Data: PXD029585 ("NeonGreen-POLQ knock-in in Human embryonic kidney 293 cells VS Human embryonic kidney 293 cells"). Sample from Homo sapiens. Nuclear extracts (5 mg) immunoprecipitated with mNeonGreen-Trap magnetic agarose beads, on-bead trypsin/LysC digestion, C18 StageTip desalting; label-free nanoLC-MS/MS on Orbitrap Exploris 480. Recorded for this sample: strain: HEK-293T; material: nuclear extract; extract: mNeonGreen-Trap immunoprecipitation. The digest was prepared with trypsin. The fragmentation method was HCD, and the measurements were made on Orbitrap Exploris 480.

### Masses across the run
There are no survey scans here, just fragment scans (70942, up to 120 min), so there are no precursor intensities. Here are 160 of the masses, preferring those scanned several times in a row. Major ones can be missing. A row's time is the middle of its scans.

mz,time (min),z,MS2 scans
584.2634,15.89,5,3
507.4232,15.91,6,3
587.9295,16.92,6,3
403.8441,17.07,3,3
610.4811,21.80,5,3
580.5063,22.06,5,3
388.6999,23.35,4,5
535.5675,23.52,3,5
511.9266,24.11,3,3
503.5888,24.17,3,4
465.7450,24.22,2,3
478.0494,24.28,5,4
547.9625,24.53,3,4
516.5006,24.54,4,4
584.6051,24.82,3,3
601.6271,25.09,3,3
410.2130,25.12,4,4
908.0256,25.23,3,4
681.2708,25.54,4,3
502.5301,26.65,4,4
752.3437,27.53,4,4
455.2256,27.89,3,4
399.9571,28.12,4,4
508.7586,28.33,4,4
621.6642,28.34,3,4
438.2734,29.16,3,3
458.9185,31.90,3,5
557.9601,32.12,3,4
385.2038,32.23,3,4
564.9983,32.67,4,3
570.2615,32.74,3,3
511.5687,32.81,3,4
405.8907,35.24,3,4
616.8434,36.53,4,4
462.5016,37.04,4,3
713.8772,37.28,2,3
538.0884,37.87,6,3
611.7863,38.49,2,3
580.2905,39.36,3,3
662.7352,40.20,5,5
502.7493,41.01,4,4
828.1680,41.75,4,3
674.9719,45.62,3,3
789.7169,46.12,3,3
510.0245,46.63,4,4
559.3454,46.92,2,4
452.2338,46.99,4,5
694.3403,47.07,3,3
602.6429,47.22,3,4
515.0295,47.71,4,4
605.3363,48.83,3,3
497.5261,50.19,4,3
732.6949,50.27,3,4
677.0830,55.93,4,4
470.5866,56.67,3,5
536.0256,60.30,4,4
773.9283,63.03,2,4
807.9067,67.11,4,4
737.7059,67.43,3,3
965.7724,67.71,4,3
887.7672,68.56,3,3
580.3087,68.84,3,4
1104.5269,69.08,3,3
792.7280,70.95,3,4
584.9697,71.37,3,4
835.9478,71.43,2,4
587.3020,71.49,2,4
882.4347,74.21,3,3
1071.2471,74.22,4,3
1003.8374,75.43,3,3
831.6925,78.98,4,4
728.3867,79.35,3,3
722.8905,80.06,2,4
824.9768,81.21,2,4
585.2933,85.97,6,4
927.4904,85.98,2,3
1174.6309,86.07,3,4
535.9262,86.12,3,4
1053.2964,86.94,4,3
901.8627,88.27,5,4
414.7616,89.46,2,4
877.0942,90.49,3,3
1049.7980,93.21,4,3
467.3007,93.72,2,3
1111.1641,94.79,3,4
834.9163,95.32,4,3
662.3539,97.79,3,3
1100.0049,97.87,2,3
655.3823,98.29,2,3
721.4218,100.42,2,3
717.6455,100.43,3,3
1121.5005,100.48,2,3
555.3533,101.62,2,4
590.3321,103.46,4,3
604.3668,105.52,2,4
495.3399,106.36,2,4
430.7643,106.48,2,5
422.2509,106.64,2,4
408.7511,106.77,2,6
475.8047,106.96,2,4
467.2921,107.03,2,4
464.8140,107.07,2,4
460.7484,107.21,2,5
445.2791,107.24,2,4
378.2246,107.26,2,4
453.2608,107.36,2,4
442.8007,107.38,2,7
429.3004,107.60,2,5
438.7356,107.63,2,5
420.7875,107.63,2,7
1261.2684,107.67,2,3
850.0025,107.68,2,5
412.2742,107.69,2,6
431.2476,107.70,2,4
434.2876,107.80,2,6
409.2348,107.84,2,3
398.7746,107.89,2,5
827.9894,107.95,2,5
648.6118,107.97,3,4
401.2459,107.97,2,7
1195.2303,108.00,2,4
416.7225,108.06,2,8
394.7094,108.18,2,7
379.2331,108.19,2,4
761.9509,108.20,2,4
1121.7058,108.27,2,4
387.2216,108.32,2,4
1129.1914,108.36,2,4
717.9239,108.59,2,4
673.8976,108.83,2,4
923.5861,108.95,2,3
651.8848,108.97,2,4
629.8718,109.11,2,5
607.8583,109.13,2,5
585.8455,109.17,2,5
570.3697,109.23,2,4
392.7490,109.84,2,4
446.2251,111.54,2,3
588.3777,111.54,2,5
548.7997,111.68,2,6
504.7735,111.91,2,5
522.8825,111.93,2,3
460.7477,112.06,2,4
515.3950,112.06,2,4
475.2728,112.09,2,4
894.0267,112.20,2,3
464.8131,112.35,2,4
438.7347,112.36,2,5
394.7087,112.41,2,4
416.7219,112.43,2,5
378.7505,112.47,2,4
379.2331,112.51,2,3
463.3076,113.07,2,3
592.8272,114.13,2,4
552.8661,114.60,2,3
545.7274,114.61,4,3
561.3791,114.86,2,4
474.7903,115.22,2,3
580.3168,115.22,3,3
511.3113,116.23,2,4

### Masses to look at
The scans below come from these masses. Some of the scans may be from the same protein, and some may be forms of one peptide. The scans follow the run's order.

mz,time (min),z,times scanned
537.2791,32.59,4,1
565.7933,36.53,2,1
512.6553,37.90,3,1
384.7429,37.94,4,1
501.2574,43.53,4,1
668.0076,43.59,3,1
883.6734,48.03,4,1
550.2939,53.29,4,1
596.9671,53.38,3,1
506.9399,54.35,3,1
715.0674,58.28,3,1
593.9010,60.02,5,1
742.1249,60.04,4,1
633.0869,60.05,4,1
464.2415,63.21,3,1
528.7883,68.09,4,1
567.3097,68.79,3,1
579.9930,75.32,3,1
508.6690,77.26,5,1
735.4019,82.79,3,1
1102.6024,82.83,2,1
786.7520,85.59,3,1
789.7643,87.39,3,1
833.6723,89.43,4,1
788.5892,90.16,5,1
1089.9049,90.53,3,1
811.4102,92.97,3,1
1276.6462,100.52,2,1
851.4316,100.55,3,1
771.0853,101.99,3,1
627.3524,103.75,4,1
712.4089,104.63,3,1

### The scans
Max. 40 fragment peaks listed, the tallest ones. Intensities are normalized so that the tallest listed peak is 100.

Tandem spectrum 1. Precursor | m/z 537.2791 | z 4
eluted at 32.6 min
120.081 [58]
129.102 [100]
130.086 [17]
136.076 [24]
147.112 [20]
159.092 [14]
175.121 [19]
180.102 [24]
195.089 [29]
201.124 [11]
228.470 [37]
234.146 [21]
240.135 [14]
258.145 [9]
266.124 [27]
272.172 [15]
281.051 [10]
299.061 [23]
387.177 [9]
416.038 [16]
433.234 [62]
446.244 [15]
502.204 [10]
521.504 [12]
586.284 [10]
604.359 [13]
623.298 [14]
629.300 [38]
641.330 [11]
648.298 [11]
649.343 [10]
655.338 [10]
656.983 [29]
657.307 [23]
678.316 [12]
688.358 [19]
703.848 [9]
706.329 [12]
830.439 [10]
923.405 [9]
First choice: KM[Oxidation]VAFNNQIDHEVTVEKK
Probability: 60%
Close rivals: none of these 40%
From: Midasin (MDN1, Q9NU22), if the peptide is right
Explained peaks: y1 = 147.112, y5 = 604.359, b4 = 446.244, y1-H2O = 129.102, y1-NH3 = 130.086, imm F = 120.081

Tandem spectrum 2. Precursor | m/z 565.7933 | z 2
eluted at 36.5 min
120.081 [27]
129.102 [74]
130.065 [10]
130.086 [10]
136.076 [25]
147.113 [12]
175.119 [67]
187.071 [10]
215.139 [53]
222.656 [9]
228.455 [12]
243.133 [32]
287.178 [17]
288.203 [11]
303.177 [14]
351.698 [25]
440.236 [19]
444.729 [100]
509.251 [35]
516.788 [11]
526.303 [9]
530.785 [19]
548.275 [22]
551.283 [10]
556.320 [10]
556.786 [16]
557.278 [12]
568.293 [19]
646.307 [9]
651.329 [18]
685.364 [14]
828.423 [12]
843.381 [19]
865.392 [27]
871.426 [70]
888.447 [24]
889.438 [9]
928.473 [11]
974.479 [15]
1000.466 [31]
First choice: LEEGEERLR
Probability: 99%
Close rivals: none found
From: Disabled homolog 2-interacting protein (DAB2IP, Q5VWQ8)
Explained peaks: y1 = 175.119, y2 = 288.203, y4 2+ = 287.178, y5 2+ = 351.698, y7 = 888.447, y7 2+ = 444.729, y8 2+ = 509.251, b2 = 243.133, b7 = 843.381, y4-NH3 = 556.320, y5-NH3 = 685.364, y7-NH3 = 871.426, y8-NH3 = 1000.466, a2 = 215.139, prec-H2O 2+ = 556.786, prec-NH3 2+ = 557.278, int. EG = 187.071

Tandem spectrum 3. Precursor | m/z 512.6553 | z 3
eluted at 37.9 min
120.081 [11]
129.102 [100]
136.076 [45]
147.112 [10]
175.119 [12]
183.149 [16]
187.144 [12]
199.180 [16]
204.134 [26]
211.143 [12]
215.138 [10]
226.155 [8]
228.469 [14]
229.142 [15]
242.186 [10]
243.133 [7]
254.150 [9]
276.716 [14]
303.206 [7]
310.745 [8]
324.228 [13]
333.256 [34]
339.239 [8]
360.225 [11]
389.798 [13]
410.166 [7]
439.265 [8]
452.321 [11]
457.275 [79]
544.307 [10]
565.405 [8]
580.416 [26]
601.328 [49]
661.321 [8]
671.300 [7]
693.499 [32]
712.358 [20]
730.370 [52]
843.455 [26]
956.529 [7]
First choice: LKKPILLEGSPGVGK
Probability: 99%
Close rivals: none found
From: Midasin (MDN1, Q9NU22)
Explained peaks: y1 = 147.112, y2 = 204.134, y3 = 303.206, y4 = 360.225, y5 = 457.275, y5 2+ = 229.142, y6 = 544.307, y7 = 601.328, y8 = 730.370, y9 = 843.455, b2 = 242.186, b5 = 580.416, b6 = 693.499, y1-H2O = 129.102, y8-H2O = 712.358, int. PI-CO = 183.149, int. PI = 211.143, int. LE-CO = 215.138, int. KP = 226.155, int. LE = 243.133, int. PGV = 254.150, int. PIL = 324.228, int. KPI = 339.239, int. KPIL = 452.321

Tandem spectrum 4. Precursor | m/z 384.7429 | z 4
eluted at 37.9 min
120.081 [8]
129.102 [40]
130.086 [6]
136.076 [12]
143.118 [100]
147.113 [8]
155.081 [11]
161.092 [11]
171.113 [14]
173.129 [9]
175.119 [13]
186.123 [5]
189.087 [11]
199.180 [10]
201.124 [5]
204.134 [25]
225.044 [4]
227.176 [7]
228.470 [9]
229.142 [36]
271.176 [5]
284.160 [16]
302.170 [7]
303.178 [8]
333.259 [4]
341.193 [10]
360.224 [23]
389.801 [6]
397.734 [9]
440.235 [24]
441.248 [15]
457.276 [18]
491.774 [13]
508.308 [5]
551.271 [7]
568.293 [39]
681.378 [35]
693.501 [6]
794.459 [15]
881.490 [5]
The same neutral mass as scan 3, at another charge and at about the same time. Shared peaks include scan 3's b6, y1, y2, y4, y5 and y5 2+.
First choice: LKKPILLEGSPGVGK
Probability: 90%
Close rivals: none found
From: Midasin (MDN1, Q9NU22)
Explained peaks: y1 = 147.113, y2 = 204.134, y4 = 360.224, y5 = 457.276, y5 2+ = 229.142, b6 = 693.501, y1-H2O = 129.102, y1-NH3 = 130.086, y2-H2O = 186.123
Probable second peptide in the scan: GITSLIQHQR (3+, m/z 384.89): b2 = 171.113, y1 = 175.119, y2 = 303.178, y3 = 440.235, y4 = 568.293, y5 = 681.378, y6 = 794.459, y7 = 881.490

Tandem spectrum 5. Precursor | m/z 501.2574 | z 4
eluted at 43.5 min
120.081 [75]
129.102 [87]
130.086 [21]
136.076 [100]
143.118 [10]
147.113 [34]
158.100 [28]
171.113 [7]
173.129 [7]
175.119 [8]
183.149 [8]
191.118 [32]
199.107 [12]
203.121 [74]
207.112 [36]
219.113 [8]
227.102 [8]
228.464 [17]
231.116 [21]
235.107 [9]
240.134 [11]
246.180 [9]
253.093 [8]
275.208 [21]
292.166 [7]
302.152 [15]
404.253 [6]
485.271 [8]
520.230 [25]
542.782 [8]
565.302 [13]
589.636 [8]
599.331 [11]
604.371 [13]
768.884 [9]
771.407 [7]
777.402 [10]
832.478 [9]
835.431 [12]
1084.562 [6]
First choice: MVAFNNQIDHEVTVEKK
Probability: 99%
Close rivals: none found
From: Midasin (MDN1, Q9NU22)
Explained peaks: y1 = 147.113, y2 = 275.208, y3 = 404.253, y5 = 604.371, y7 = 832.478, y8 2+ = 485.271, y9 = 1084.562, y9 2+ = 542.782, y10 2+ = 599.331, y13 2+ = 777.402, b2 = 231.116, b3 = 302.152, y1-H2O = 129.102, y1-NH3 = 130.086, y13-NH3 2+ = 768.884, a2 = 203.121, int. VA-CO = 143.118, int. VA = 171.113, int. AF-CO = 191.118, int. AF = 219.113, int. DH = 253.093, imm F = 120.081

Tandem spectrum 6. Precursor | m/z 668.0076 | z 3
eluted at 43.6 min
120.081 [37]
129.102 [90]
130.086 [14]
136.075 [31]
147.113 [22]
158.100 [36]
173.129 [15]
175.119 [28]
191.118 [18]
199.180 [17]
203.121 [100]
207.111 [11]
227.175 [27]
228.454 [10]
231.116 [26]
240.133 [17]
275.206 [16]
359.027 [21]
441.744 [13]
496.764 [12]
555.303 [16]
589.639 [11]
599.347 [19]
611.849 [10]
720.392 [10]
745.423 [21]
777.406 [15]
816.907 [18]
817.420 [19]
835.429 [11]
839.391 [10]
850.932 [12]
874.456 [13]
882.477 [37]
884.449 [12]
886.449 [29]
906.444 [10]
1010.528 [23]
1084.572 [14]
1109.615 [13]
The same neutral mass as scan 5, in a different charge state and at about the same time. Recurring here: scan 5's b2, y1, y2, y9 and y13 2+.
First choice: MVAFNNQIDHEVTVEKK
Probability: 90%
Close rivals: none found
From: Midasin (MDN1, Q9NU22)
Explained peaks: y1 = 147.113, y2 = 275.206, y9 = 1084.572, y12 2+ = 720.392, y13 2+ = 777.406, y14 2+ = 850.932, y15 2+ = 886.449, b2 = 231.116, y1-H2O = 129.102, y1-NH3 = 130.086, a2 = 203.121, imm F = 120.081

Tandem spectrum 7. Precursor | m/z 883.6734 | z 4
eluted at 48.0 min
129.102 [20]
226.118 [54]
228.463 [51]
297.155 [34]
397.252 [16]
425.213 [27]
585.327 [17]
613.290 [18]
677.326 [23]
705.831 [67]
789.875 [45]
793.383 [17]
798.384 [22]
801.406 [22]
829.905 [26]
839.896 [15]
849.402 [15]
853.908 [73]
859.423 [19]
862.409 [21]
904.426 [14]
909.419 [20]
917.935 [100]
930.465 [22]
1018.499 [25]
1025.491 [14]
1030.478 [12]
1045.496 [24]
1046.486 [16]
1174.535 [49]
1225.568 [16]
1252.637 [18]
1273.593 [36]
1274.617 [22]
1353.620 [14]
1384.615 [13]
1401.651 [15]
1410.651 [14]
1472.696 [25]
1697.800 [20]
First choice: LRTVDTDSHAEQGPAQQPQAQVEDADAFEHIK
Probability: 99%
Close rivals: none found
From: Midasin (MDN1, Q9NU22)
Explained peaks: y3 = 397.252, y7 = 859.423, y8 = 930.465, y9 = 1045.496, y10 = 1174.535, y11 = 1273.593, y11 3+ = 425.213, y12 = 1401.651, y13 = 1472.696, y15 = 1697.800, y15 2+ = 849.402, b5 = 585.327, b7 = 801.406, b9 = 1025.491, b11 = 1225.568, b11 2+ = 613.290, b12 = 1353.620, b12 2+ = 677.326, b13 = 1410.651, b13 2+ = 705.831, b15 2+ = 789.875, b16 2+ = 853.908, b17 2+ = 917.935, b19 2+ = 1030.478, y1-H2O = 129.102, y12-NH3 = 1384.615, y16-H2O 2+ = 904.426, b17-NH3 2+ = 909.419, int. QP = 226.118, int. PAQ = 297.155

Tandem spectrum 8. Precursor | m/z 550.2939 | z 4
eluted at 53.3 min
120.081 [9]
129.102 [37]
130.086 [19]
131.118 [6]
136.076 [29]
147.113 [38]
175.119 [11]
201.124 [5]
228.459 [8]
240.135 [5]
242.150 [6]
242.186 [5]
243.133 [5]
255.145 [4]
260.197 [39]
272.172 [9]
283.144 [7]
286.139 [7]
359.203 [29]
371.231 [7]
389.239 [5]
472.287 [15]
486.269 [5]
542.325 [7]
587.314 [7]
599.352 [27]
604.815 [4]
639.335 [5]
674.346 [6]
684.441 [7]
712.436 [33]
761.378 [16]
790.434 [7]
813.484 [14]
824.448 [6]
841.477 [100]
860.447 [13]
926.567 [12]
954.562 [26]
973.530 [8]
First choice: QKELQYLQGHLVSSDLSPR
Probability: 99%
Close rivals: none found
From: Midasin (MDN1, Q9NU22)
Explained peaks: y1 = 175.119, y2 = 272.172, y3 = 359.203, y4 = 472.287, y5 = 587.314, y6 = 674.346, y7 = 761.378, y8 = 860.447, y9 = 973.530, y2-NH3 = 255.145, y12-H2O 2+ = 639.335, b2-NH3 = 240.135, b2-H2O 2+ = 120.081, int. KEL = 371.231, imm Y = 136.076

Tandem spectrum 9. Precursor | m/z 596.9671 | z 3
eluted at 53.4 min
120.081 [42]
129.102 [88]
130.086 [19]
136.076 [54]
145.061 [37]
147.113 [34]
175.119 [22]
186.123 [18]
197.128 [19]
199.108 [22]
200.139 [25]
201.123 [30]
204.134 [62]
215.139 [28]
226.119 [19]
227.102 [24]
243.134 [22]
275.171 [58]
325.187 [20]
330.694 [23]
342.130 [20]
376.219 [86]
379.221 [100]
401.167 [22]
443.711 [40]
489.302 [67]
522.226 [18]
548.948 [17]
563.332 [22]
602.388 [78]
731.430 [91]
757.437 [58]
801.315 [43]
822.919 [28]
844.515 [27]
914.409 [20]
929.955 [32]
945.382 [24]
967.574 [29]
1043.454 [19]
First choice: GSPEDKDSEIELLTAGK
Probability: 99%
Close rivals: none found
From: Midasin (MDN1, Q9NU22)
Explained peaks: y1 = 147.113, y2 = 204.134, y3 = 275.171, y4 = 376.219, y5 = 489.302, y6 = 602.388, y7 = 731.430, y8 = 844.515, y15 2+ = 822.919, y15 3+ = 548.948, b2 = 145.061, b9 = 945.382, y1-H2O = 129.102, y1-NH3 = 130.086, y2-H2O = 186.123, int. LT-H2O = 197.128, int. PE-CO = 199.108, int. LT = 215.139, int. PE = 227.102, int. EI = 243.134, int. PED = 342.130
Probable second peptide in the scan: NLPLPPPPPPR (2+, m/z 597.85): y1 = 175.119, b3 = 325.187, y5 = 563.332, y7 = 757.437, y9 = 967.574

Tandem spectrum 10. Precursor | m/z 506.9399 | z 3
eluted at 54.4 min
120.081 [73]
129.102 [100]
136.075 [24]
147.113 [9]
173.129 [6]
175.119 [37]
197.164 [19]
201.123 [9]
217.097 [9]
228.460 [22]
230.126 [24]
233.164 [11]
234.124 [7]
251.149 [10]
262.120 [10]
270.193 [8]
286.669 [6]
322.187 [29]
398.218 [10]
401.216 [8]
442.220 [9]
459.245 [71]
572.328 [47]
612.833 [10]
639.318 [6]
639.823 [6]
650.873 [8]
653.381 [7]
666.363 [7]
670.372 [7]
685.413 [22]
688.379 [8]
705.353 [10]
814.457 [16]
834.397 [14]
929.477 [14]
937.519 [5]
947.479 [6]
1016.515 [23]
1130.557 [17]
First choice: KIFNSDELIHFR
Probability: 99%
Close rivals: none found
From: Midasin (MDN1, Q9NU22)
Explained peaks: y1 = 175.119, y2 = 322.187, y3 = 459.245, y3 2+ = 230.126, y4 = 572.328, y4 2+ = 286.669, y5 = 685.413, y6 = 814.457, y7 = 929.477, y8 = 1016.515, y9 = 1130.557, y10 2+ = 639.318, b6 = 705.353, b7 = 834.397, b8 = 947.479, y3-NH3 = 442.220, int. FN-CO = 234.124, int. IH = 251.149, int. FN = 262.120, int. IHF = 398.218, imm F = 120.081, y10 2+ iso1 = 639.823
Probable second peptide in the scan: RLPFSSLSSLASLHKPER (4+, m/z 507.04): b2 = 270.193, y3 = 401.216, y5 = 666.363, b6 = 688.379, y8 = 937.519

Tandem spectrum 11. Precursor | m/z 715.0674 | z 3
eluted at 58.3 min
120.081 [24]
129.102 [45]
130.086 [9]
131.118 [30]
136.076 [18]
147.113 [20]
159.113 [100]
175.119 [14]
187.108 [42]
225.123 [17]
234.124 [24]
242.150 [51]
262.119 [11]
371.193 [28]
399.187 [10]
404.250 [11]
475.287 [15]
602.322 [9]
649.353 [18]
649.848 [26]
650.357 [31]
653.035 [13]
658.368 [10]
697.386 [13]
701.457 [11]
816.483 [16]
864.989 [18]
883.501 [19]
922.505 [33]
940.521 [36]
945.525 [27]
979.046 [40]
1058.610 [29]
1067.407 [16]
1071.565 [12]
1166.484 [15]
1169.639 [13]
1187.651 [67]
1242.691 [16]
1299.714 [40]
First choice: SVLDSTLKGPGNLNRPIFSK
Probability: 90%
Close rivals: none found
From: Midasin (MDN1, Q9NU22)
Explained peaks: y1 = 147.113, y11 = 1242.691, y12 = 1299.714, y12 2+ = 650.357, y16 2+ = 864.989, y17 2+ = 922.505, y18 2+ = 979.046, y18 3+ = 653.035, b2 = 187.108, y1-H2O = 129.102, y1-NH3 = 130.086, a2 = 159.113, imm F = 120.081
Probable second peptide in the scan: MGPAMGPALGAGIER (2+, m/z 714.36): y1 = 175.119, y6 = 602.322, y9 = 883.501, y10 = 940.521, y11 = 1071.565

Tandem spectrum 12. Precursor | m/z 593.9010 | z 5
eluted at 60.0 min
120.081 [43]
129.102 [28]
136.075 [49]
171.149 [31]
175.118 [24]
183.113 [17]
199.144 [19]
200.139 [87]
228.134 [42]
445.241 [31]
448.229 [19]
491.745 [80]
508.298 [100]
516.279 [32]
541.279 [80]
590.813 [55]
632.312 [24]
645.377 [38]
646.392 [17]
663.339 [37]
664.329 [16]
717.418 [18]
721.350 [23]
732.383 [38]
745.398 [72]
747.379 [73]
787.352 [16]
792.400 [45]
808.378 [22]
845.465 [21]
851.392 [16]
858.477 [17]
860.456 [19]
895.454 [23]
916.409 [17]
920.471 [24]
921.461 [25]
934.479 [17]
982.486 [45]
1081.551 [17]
First choice: NLSSQLQTGRDLEDEVVVSYSHPHVR
Probability: 90%
Close rivals: none found
From: Midasin (MDN1, Q9NU22)
Explained peaks: y1 = 175.118, y4 = 508.298, y6 = 732.383, y7 = 895.454, y7 2+ = 448.229, y8 = 982.486, y8 2+ = 491.745, y9 = 1081.551, y9 2+ = 541.279, y10 2+ = 590.813, b2 = 228.134, a2 = 200.139, int. VV-CO = 171.149, int. VV = 199.144, imm Y = 136.075

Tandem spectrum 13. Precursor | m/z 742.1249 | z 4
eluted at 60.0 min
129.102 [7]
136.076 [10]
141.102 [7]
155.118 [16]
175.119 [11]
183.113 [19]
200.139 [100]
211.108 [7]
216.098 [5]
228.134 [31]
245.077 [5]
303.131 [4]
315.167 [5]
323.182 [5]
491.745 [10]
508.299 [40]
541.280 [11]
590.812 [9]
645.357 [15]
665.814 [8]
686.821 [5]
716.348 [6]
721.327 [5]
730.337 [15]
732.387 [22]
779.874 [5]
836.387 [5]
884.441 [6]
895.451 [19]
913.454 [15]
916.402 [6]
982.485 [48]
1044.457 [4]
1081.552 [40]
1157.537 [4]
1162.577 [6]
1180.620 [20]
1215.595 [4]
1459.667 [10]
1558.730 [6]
The same neutral mass as scan 12, at another charge and at about the same time. The peaks in common include that scan's y4, y6, y7, y8, y8 2+, y9, y9 2+ and y10 2+.
First choice: NLSSQLQTGRDLEDEVVVSYSHPHVR
Probability: 90%
Close rivals: none found
From: Midasin (MDN1, Q9NU22)
Explained peaks: y1 = 175.119, y4 = 508.299, y5 = 645.357, y5 2+ = 323.182, y6 = 732.387, y7 = 895.451, y8 = 982.485, y8 2+ = 491.745, y9 = 1081.552, y9 2+ = 541.280, y10 = 1180.620, y10 2+ = 590.812, y23 3+ = 884.441, y24 3+ = 913.454, b2 = 228.134, b3 = 315.167, b2-NH3 = 211.108, a2 = 200.139, int. SQ = 216.098, int. ED = 245.077, int. SSQ = 303.131, imm Y = 136.076

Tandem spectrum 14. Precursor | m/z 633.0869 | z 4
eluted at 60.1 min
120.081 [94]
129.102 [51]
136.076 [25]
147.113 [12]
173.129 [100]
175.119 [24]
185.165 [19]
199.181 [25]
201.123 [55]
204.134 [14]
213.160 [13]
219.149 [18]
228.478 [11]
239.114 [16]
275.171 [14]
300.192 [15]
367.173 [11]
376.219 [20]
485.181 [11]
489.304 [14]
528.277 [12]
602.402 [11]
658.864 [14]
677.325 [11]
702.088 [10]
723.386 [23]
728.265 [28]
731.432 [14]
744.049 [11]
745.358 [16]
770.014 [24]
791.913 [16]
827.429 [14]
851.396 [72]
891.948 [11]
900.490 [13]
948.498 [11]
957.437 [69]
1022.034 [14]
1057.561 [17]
Against scan 9, the neutral mass is about 740.44 Da heavier. The peaks in common include scan 9's y1, y2, y3, y4, y5 and y7.
First choice: SLVLAEKGSPEDKDSEIELLTAGK
Probability: 90%
Close rivals: none found
From: Midasin (MDN1, Q9NU22)
Explained peaks: y1 = 147.113, y2 = 204.134, y3 = 275.171, y4 = 376.219, y5 = 489.304, y7 = 731.432, y21 3+ = 744.049, b2 = 201.123, b3 = 300.192, y1-H2O = 129.102, a2 = 173.129

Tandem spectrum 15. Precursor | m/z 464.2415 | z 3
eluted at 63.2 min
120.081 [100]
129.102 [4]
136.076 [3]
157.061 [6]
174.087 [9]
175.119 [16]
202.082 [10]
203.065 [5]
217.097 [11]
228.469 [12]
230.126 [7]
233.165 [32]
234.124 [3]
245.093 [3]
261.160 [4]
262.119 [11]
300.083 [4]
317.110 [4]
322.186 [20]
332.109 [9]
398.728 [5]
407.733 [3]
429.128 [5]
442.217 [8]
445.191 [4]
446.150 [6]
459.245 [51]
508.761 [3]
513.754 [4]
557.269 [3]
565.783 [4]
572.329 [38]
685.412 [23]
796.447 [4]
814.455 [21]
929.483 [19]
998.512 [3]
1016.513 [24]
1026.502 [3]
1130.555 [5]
Against scan 10, this peptide measures about 128.10 Da lighter. The peaks in common include scan 10's y3, y3 2+, y4, y5, y6, y7, y8 and y9.
First choice: IFNSDELIHFR
Probability: 99%
Close rivals: none found
From: Midasin (MDN1, Q9NU22)
Explained peaks: y1 = 175.119, y2 = 322.186, y3 = 459.245, y3 2+ = 230.126, y4 = 572.329, y5 = 685.412, y6 = 814.455, y6 2+ = 407.733, y7 = 929.483, y8 = 1016.513, y8 2+ = 508.761, y9 = 1130.555, y9 2+ = 565.783, b2 = 261.160, y3-NH3 = 442.217, y6-H2O = 796.447, y6-H2O 2+ = 398.728, y8-H2O = 998.512, y9-NH3 2+ = 557.269, a2 = 233.165, int. NS-CO = 174.087, int. NS = 202.082, int. SD = 203.065, int. FN-CO = 234.124, int. FN = 262.119, int. NSD = 317.110, int. SDE = 332.109, int. SDEL = 445.191, int. NSDE = 446.150, imm F = 120.081

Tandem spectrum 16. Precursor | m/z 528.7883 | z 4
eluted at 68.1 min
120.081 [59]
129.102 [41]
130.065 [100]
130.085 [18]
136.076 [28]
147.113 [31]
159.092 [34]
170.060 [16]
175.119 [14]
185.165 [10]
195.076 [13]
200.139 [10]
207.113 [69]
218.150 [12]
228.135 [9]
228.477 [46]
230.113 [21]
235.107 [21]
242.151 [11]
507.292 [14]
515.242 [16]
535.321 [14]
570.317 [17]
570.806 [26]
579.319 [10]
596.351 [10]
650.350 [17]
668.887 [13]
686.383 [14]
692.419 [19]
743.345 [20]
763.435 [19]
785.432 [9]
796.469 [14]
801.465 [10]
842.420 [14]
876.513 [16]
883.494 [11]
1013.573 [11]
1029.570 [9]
First choice: KQEEIDVIQEVLEKHFK
Probability: 90%
Close rivals: none found
From: Midasin (MDN1, Q9NU22)
Explained peaks: y1 = 147.113, y6 = 801.465, y8 = 1029.570, y9 2+ = 579.319, b4 = 515.242, b6 = 743.345, b7 = 842.420, y1-H2O = 129.102, y1-NH3 = 130.085, y7-NH3 = 883.494, y9-H2O 2+ = 570.317, y9-NH3 2+ = 570.806, b2-H2O 2+ = 120.081
Probable second peptide in the scan: TQQVIHIIDFGLAK (3+, m/z 528.30): y2 = 218.150, b2 = 230.113, y5 = 535.321, y6 = 650.350, y7 = 763.435, y8 = 876.513, y9 = 1013.573

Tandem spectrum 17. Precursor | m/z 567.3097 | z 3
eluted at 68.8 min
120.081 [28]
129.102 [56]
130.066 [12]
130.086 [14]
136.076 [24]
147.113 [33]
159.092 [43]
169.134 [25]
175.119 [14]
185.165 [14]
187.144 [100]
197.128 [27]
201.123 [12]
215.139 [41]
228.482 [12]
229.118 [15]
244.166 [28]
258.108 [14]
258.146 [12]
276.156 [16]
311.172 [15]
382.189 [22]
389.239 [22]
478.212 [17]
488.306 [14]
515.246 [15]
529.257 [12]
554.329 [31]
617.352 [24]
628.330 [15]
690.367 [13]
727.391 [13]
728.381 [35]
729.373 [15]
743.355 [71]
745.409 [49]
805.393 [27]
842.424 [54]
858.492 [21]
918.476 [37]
Against scan 16, the neutral mass is about 412.22 Da lighter. Recurring here: scan 16's b4, b6, b7 and y1. Moved by the same mass: that scan's y6 to 389.239 (y3 here), y8 to 617.352 (y5 here).
First choice: KQEEIDVIQEVLEK
Probability: 99%
Close rivals: none found
From: Midasin (MDN1, Q9NU22)
Explained peaks: y1 = 147.113, y2 = 276.156, y3 = 389.239, y4 = 488.306, y5 = 617.352, y6 = 745.409, y7 = 858.492, b4 = 515.246, b5 = 628.330, b6 = 743.355, b7 = 842.424, y1-H2O = 129.102, y1-NH3 = 130.086, y2-H2O = 258.146, y2-NH3 2+ = 130.066, y6-NH3 = 728.381, b2-H2O 2+ = 120.081, int. ID-CO = 201.123, int. ID = 229.118, int. QE = 258.108

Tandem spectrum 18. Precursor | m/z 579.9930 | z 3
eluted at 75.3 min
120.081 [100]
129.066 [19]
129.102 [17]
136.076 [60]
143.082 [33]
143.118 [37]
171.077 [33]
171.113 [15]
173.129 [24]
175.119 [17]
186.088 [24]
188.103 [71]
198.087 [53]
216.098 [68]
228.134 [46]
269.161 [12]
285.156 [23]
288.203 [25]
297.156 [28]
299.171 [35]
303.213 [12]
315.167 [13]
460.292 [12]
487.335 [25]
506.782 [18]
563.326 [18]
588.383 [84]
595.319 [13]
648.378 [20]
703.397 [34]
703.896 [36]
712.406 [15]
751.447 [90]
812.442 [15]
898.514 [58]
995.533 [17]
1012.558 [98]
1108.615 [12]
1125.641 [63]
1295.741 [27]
First choice: NTVQGIINFYTALRK
Probability: 99%
Close rivals: none found
From: Midasin (MDN1, Q9NU22)
Explained peaks: y2 = 303.213, y4 = 487.335, y5 = 588.383, y6 = 751.447, y7 = 898.514, y8 = 1012.558, y8 2+ = 506.782, y9 = 1125.641, y9 2+ = 563.326, y11 = 1295.741, y11 2+ = 648.378, y12 2+ = 712.406, b2 = 216.098, b3 = 315.167, y1-H2O = 129.102, y8-NH3 = 995.533, y9-NH3 = 1108.615, y12-H2O 2+ = 703.397, y12-NH3 2+ = 703.896, b2-H2O = 198.087, b3-H2O = 297.156, b6-H2O = 595.319, a2 = 188.103, int. GI-CO = 143.118, int. GI = 171.113, int. QG = 186.088, int. VQ = 228.134, int. VQG = 285.156, int. QGI = 299.171, imm F = 120.081, imm Y = 136.076

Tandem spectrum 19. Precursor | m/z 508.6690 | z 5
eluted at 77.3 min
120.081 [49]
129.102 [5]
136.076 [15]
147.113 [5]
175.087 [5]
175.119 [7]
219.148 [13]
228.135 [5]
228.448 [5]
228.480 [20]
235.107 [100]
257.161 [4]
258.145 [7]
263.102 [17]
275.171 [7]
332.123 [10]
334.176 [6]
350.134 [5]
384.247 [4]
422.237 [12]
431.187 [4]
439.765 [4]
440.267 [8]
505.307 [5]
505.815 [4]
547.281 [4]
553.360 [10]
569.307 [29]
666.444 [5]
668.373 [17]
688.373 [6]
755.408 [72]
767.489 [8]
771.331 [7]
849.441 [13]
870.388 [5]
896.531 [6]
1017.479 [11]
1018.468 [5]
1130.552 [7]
First choice: FVELHFDELPSSELETILHKR
Probability: 90%
Close rivals: none found
From: Midasin (MDN1, Q9NU22)
Explained peaks: y1 = 175.119, y3 = 440.267, y4 = 553.360, y5 = 666.444, y6 = 767.489, y6 2+ = 384.247, y7 = 896.531, y8 2+ = 505.307, b8 = 1017.479, b9 = 1130.552, y7-H2O 2+ = 439.765, a2 = 219.148, imm F = 120.081

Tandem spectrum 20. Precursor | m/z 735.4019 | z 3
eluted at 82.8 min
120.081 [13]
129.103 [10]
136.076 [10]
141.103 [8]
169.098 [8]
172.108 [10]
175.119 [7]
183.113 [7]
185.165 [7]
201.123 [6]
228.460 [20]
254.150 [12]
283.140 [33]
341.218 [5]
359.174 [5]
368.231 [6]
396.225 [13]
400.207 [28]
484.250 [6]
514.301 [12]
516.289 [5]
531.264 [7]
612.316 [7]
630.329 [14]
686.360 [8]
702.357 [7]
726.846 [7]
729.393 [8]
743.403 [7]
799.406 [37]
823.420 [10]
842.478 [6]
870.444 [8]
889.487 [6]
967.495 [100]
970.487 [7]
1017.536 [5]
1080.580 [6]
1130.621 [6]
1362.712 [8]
First choice: VTAVCGVVLPGQLPAPGELGGNR
Probability: 99%
Close rivals: none found
From: Midasin (MDN1, Q9NU22)
Explained peaks: y1 = 175.119, y5 = 516.289, y7 = 702.357, y8 = 799.406, y8 2+ = 400.207, y9 = 870.444, y10 = 967.495, y10 2+ = 484.250, y11 = 1080.580, y14 = 1362.712, b2 = 201.123, b6 = 531.264, b7 = 630.329, b8 = 729.393, b9 = 842.478, b2-H2O = 183.113, b3-H2O = 254.150, b7-H2O = 612.316, int. PA-CO = 141.103, int. PA = 169.098, int. PGQ = 283.140, int. VCGV = 359.174, int. LPGQ = 396.225

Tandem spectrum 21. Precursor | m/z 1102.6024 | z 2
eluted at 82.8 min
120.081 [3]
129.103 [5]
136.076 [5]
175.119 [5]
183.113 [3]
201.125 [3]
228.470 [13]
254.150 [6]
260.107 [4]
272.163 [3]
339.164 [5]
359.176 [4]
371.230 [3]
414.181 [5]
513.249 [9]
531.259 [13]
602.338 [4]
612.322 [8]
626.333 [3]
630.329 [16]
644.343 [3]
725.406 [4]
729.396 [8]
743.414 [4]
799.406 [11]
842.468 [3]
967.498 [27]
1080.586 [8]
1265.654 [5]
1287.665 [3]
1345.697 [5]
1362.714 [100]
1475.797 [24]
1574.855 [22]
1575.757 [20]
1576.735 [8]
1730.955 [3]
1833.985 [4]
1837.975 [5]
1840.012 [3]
Same neutral mass as scan 20, at another charge and at about the same time. Shared peaks include that scan's b6, b7, b8, y1, y8, y10, y11 and y14.
First choice: VTAVCGVVLPGQLPAPGELGGNR
Probability: 90%
Close rivals: none found
From: Midasin (MDN1, Q9NU22)
Explained peaks: y1 = 175.119, y8 = 799.406, y10 = 967.498, y11 = 1080.586, y13 = 1265.654, y14 = 1362.714, y15 = 1475.797, y16 = 1574.855, y18 = 1730.955, y19 = 1833.985, b2 = 201.125, b3 = 272.163, b4 = 371.230, b6 = 531.259, b7 = 630.329, b8 = 729.396, y14-NH3 = 1345.697, b2-H2O = 183.113, b3-H2O = 254.150, b6-H2O = 513.249, b7-H2O = 612.322, a7 = 602.338, int. VCG = 260.107, int. VCGV = 359.176

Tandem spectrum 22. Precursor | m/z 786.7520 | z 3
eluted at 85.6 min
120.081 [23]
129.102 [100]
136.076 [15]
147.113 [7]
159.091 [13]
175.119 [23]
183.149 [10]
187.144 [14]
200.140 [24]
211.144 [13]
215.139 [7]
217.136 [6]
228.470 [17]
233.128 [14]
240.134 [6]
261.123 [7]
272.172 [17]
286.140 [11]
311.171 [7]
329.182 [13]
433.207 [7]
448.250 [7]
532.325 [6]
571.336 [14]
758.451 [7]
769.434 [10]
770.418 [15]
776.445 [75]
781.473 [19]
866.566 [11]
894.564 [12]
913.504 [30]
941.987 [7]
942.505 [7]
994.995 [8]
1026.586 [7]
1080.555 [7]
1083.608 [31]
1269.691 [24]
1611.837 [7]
First choice: AKEFTGIDNLWGIHPFFIPR
Probability: 99%
Close rivals: none found
From: Midasin (MDN1, Q9NU22)
Explained peaks: y1 = 175.119, y2 = 272.172, y4 = 532.325, y6 = 776.445, y7 = 913.504, y8 = 1026.586, y9 = 1083.608, y10 = 1269.691, y13 = 1611.837, b2 = 200.140, b3 = 329.182, b3-H2O = 311.171, int. IP-CO = 183.149, int. IP = 211.144, int. GID = 286.140, imm F = 120.081, imm W = 159.091

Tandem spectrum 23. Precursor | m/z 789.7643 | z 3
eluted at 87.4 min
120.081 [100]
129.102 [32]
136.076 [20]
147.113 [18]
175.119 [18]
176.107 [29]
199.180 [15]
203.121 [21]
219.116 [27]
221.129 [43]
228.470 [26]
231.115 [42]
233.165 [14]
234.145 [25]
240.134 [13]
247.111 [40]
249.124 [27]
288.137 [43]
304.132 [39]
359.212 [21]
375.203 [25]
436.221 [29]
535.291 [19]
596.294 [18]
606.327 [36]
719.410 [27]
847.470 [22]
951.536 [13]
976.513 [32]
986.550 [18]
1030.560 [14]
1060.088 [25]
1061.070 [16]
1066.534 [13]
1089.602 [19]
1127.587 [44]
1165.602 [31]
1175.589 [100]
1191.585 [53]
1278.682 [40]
First choice: FTFAATRPSSVLIEQLAVCVSK
Probability: 99%
Close rivals: none found
From: Midasin (MDN1, Q9NU22)
Explained peaks: y1 = 147.113, y2 = 234.145, y4 = 436.221, y5 = 535.291, y6 = 606.327, y7 = 719.410, y8 = 847.470, y9 = 976.513, y10 = 1089.602, y19 2+ = 986.550, y20 2+ = 1060.088, b2 = 249.124, b10 = 1066.534, b11 = 1165.602, b12 = 1278.682, y1-H2O = 129.102, b2-H2O = 231.115, a2 = 221.129, imm F = 120.081

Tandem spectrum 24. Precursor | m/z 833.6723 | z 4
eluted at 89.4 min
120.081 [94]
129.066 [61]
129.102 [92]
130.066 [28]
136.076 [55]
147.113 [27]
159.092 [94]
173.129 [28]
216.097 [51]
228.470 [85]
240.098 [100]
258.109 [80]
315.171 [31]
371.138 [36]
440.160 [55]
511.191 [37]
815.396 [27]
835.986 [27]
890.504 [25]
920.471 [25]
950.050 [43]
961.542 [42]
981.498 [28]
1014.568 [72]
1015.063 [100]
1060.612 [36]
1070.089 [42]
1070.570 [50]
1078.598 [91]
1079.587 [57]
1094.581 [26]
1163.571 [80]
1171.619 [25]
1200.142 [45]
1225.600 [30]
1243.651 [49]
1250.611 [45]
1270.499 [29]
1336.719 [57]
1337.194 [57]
First choice: EQMSALGESGWQEDINRLQVVASQWTLKK
Probability: 90%
Close rivals: none found
From: Midasin (MDN1, Q9NU22)
Explained peaks: y1 = 147.113, y7 = 890.504, y8 = 961.542, y9 = 1060.612, y14 2+ = 835.986, y16 2+ = 950.050, y17 2+ = 1014.568, y18 2+ = 1078.598, y19 2+ = 1171.619, y20 2+ = 1200.142, y21 2+ = 1243.651, y23 2+ = 1336.719, b2 = 258.109, y1-H2O = 129.102, y18-NH3 2+ = 1070.089, b2-H2O = 240.098, b3-H2O = 371.138, int. SQ = 216.097, imm W = 159.092, y17 2+ iso1 = 1015.063

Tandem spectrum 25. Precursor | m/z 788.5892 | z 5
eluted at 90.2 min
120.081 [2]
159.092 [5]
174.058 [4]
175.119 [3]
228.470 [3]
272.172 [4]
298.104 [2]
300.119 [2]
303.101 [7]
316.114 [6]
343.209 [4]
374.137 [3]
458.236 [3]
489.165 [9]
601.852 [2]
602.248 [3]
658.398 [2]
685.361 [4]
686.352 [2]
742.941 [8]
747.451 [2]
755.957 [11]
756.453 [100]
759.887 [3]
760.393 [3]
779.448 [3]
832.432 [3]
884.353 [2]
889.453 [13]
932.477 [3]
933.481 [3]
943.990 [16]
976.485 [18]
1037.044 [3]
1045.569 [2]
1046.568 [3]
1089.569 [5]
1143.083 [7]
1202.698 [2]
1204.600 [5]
First choice: AHETWGDSILGMGLWPDSVPSALFATEDSHLSTVRR
Probability: 60%
Close rivals: none of these 40%
From: Midasin (MDN1, Q9NU22), if the peptide is right
Explained peaks: y1 = 175.119, y12 2+ = 686.352, y13 2+ = 759.887, y17 2+ = 943.990, y19 2+ = 1037.044, y21 2+ = 1143.083, b8 = 884.353, imm F = 120.081, imm W = 159.092, y13 2+ iso1 = 760.393

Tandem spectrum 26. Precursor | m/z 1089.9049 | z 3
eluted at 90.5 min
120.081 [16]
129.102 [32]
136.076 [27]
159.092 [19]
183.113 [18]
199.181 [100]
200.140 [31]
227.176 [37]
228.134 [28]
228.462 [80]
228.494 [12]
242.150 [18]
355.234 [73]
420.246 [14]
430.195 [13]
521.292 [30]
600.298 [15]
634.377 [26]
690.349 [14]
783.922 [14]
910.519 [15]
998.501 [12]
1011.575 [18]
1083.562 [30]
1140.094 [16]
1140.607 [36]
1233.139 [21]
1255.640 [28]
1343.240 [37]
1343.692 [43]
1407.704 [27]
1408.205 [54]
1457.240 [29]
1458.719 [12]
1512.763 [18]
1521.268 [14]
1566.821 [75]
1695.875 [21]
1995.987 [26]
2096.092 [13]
First choice: LIQVEGYWIAVGDKEPTIDETYILTSSVK
Probability: 99%
Close rivals: none found
From: Midasin (MDN1, Q9NU22)
Explained peaks: y4 = 420.246, y5 = 521.292, y6 = 634.377, y8 = 910.519, y9 = 1011.575, y10 = 1140.607, y11 = 1255.640, y14 = 1566.821, y14 2+ = 783.922, y15 = 1695.875, y18 = 1995.987, y18 2+ = 998.501, y20 2+ = 1083.562, y21 2+ = 1140.094, y22 2+ = 1233.139, y25 2+ = 1407.704, y26 2+ = 1457.240, y27 2+ = 1521.268, b2 = 227.176, b3 = 355.234, y1-H2O = 129.102, y27-NH3 2+ = 1512.763, a2 = 199.181, int. QV-CO = 200.140, int. QV = 228.134, int. IQ = 242.150, int. GDKE = 430.195, imm Y = 136.076, imm W = 159.092, y25 2+ iso1 = 1408.205

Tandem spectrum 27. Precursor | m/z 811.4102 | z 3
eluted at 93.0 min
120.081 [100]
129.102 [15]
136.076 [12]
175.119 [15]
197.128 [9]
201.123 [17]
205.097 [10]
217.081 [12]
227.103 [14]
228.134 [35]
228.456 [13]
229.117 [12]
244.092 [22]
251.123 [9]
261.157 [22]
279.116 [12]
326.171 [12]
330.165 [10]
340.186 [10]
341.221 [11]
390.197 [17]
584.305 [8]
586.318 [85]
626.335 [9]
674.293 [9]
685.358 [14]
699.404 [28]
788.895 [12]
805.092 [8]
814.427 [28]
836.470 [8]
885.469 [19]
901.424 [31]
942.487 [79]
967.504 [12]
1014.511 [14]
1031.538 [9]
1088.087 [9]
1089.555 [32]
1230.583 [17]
First choice: INLSEQTDITDLFGADLPVEGGK
Probability: 99%
Close rivals: none found
From: Midasin (MDN1, Q9NU22)
Explained peaks: y3 = 261.157, y4 = 390.197, y6 = 586.318, y7 = 699.404, y8 = 814.427, y9 = 885.469, y10 = 942.487, y11 = 1089.555, b2 = 228.134, b3 = 341.221, b6 = 685.358, b8 = 901.424, b9 = 1014.511, b11 = 1230.583, y1-H2O = 129.102, int. PV = 197.128, int. LS = 201.123, int. FG = 205.097, int. SE = 217.081, int. DI = 229.117, int. GAD = 244.092, int. DLP = 326.171, int. LSE = 330.165, imm F = 120.081

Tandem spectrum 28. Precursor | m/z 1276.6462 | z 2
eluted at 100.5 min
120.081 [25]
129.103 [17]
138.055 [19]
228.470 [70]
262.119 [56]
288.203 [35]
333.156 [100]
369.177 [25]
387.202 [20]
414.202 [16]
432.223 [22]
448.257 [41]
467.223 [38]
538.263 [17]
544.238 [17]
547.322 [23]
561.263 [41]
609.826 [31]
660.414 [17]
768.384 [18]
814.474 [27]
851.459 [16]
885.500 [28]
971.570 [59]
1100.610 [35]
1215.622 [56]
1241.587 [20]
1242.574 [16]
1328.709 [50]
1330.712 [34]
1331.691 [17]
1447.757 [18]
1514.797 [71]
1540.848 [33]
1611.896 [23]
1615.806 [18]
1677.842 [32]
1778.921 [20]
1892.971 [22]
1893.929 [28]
First choice: FNAVEVNTYWIDEPDVLVMAVK
Probability: 99%
Close rivals: none found
From: Midasin (MDN1, Q9NU22)
Explained peaks: y4 = 448.257, y5 = 547.322, y6 = 660.414, y9 = 971.570, y10 = 1100.610, y11 = 1215.622, y12 = 1328.709, y13 = 1514.797, y14 = 1677.842, y15 = 1778.921, y16 = 1892.971, b2 = 262.119, b3 = 333.156, b4 = 432.223, b5 = 561.263, y1-H2O = 129.103, b5-NH3 = 544.238, imm F = 120.081

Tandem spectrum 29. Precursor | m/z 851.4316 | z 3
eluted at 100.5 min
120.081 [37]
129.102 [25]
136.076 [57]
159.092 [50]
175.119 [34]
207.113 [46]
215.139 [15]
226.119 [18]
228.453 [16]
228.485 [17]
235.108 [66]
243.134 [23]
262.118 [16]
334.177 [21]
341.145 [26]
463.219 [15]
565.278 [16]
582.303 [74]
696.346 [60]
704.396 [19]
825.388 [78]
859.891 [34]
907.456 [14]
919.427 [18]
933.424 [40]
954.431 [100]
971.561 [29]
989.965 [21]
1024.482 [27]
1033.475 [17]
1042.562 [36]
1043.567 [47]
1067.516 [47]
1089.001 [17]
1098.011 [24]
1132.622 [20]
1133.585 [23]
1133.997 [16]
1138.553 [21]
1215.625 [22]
Same neutral mass as scan 28, at another charge and at about the same time. Shared peaks include scan 28's b2, y9 and y11.
First choice: FNAVEVNTYWIDEPDVLVMAVK
Probability: 60%
Close rivals: none of these 40%
From: Midasin (MDN1, Q9NU22), if the peptide is right
Explained peaks: y9 = 971.561, y11 = 1215.625, b2 = 262.118, y1-H2O = 129.102, imm F = 120.081, imm Y = 136.076, imm W = 159.092
Probable second peptide in the scan: SFLDKLSDYYYHADFLSEAALEENPYFR (4+, m/z 851.65): y1 = 175.119, b2 = 235.108, b4 = 463.219, y4 = 582.303, y5 = 696.346, b6 = 704.396, y6 = 825.388, y7 = 954.431, y8 = 1067.516, y9 = 1138.553

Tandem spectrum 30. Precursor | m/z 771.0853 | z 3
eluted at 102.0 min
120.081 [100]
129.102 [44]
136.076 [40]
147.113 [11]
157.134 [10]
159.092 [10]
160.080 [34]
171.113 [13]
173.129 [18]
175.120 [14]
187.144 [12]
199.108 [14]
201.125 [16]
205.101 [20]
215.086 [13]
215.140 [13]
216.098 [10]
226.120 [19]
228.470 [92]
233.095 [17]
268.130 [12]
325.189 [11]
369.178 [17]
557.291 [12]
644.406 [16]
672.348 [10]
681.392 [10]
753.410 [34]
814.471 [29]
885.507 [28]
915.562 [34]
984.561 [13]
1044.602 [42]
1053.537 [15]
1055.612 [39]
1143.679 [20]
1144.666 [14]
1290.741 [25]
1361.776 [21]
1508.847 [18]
First choice: MTENTLLFAFVEGTLAQAVKK
Probability: 90%
Close rivals: none found
From: Midasin (MDN1, Q9NU22)
Explained peaks: y1 = 147.113, y6 = 644.406, y9 = 915.562, y10 = 1044.602, y11 = 1143.679, y12 = 1290.741, y13 = 1361.776, y13 2+ = 681.392, y14 = 1508.847, b2 = 233.095, y1-H2O = 129.102, b2-H2O = 215.086, a2 = 205.101, imm F = 120.081

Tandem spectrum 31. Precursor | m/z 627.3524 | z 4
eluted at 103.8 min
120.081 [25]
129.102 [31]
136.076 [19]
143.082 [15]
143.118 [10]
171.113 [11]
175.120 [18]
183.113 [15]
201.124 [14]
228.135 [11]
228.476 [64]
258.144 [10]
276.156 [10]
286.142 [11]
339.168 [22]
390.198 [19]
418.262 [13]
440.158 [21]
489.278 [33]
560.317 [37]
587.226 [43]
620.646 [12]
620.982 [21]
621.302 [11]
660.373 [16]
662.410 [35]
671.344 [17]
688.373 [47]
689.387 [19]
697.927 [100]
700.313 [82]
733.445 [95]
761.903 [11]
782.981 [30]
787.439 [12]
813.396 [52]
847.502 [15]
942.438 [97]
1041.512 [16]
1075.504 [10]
First choice: [Acetyl]-MEHFLLEVAAAPLRLIAAKNEK
Probability: 99%
Close rivals: none found
From: Midasin (MDN1, Q9NU22)
Explained peaks: y2 = 276.156, y3 = 390.198, y6 = 660.373, y11 3+ = 418.262, y12 2+ = 662.410, y13 2+ = 697.927, y14 2+ = 733.445, y15 2+ = 782.981, y16 2+ = 847.502, b3 = 440.158, b4 = 587.226, b5 = 700.313, b6 = 813.396, b7 = 942.438, b8 = 1041.512, b21 3+ = 787.439, y1-H2O = 129.102, y2-H2O = 258.144, int. AA = 143.082, int. VA-CO = 143.118, int. VA = 171.113, imm F = 120.081

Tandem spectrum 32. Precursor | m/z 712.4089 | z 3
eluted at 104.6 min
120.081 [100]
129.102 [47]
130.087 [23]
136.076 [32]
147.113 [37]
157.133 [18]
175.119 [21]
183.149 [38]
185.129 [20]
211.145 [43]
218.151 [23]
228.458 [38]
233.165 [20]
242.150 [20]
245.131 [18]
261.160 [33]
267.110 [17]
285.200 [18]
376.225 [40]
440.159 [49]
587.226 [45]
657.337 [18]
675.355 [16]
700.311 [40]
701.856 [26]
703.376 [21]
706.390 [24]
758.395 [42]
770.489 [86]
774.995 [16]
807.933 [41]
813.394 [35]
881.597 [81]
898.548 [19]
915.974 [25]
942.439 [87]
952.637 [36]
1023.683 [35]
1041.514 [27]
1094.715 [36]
Against scan 31, this peptide measures about 371.18 Da lighter. Shared peaks include scan 31's b3, b4, b5, b6, b7 and b8.
First choice: [Acetyl]-MEHFLLEVAAAPLRLIAAK
Probability: 99%
Close rivals: none found
From: Midasin (MDN1, Q9NU22)
Explained peaks: y1 = 147.113, y2 = 218.151, y8 = 881.597, y9 = 952.637, y10 = 1023.683, y11 = 1094.715, y15 2+ = 774.995, b3 = 440.159, b4 = 587.226, b5 = 700.311, b6 = 813.394, b7 = 942.439, b8 = 1041.514, y1-H2O = 129.102, y1-NH3 = 130.087, prec-H2O 3+ = 706.390, int. IA-CO = 157.133, int. PL-CO = 183.149, int. IA = 185.129, int. PL = 211.145, int. FL-CO = 233.165, int. VAA = 242.150, int. FL = 261.160, int. EH = 267.110, imm F = 120.081

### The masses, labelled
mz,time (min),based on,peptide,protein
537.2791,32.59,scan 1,KM[Oxidation]VAFNNQIDHEVTVEKK (uncertain),"MDN1, if the peptide is right"
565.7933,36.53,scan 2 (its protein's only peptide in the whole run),LEEGEERLR,DAB2IP (rests on one peptide)
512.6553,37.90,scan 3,LKKPILLEGSPGVGK,MDN1
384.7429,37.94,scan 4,LKKPILLEGSPGVGK,MDN1
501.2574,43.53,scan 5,MVAFNNQIDHEVTVEKK,MDN1
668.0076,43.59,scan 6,MVAFNNQIDHEVTVEKK,MDN1
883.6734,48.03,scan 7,LRTVDTDSHAEQGPAQQPQAQVEDADAFEHIK,MDN1
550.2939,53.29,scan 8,QKELQYLQGHLVSSDLSPR,MDN1
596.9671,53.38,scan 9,GSPEDKDSEIELLTAGK,MDN1
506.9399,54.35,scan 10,KIFNSDELIHFR,MDN1
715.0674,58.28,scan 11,SVLDSTLKGPGNLNRPIFSK,MDN1
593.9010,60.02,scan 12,NLSSQLQTGRDLEDEVVVSYSHPHVR,MDN1
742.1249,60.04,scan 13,NLSSQLQTGRDLEDEVVVSYSHPHVR,MDN1
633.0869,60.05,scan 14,SLVLAEKGSPEDKDSEIELLTAGK,MDN1
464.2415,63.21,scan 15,IFNSDELIHFR,MDN1
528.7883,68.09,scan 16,KQEEIDVIQEVLEKHFK,MDN1
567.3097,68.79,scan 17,KQEEIDVIQEVLEK,MDN1
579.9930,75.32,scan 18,NTVQGIINFYTALRK,MDN1
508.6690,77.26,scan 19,FVELHFDELPSSELETILHKR,MDN1
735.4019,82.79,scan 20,VTAVCGVVLPGQLPAPGELGGNR,MDN1
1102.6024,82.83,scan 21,VTAVCGVVLPGQLPAPGELGGNR,MDN1
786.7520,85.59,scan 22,AKEFTGIDNLWGIHPFFIPR,MDN1
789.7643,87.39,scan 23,FTFAATRPSSVLIEQLAVCVSK,MDN1
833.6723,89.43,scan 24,EQMSALGESGWQEDINRLQVVASQWTLKK,MDN1
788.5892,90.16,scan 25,AHETWGDSILGMGLWPDSVPSALFATEDSHLSTVRR (uncertain),"MDN1, if the peptide is right"
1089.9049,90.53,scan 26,LIQVEGYWIAVGDKEPTIDETYILTSSVK,MDN1
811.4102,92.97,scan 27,INLSEQTDITDLFGADLPVEGGK,MDN1
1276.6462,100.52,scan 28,FNAVEVNTYWIDEPDVLVMAVK,MDN1
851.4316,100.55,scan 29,FNAVEVNTYWIDEPDVLVMAVK (uncertain),"MDN1, if the peptide is right"
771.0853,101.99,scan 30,MTENTLLFAFVEGTLAQAVKK,MDN1
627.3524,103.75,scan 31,[Acetyl]-MEHFLLEVAAAPLRLIAAKNEK,MDN1
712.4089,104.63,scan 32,[Acetyl]-MEHFLLEVAAAPLRLIAAK,MDN1

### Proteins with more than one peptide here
- Scans 3, 4, 5, 6, 7, 8, 9, 10, 11, 12, 13, 14, 15, 16, 17, 18, 19, 20, 21, 22, 23, 24, 26, 27, 28, 30, 31 and 32: 24 peptides of Midasin (MDN1, Q9NU22). These scans cover residues 1-22, 208-219, 248-289, 648-669, 809-829, 932-946, 1035-1063, 1215-1235, 1312-1328, 1490-1513, 1694-1713, 1745-1759, 1777-1799, 1920-1936, 2500-2521, 2831-2859, 3049-3068, 3269-3294 and 5121-5152 of its 5596 residues. Scans 1, 25 and 29 may belong here too.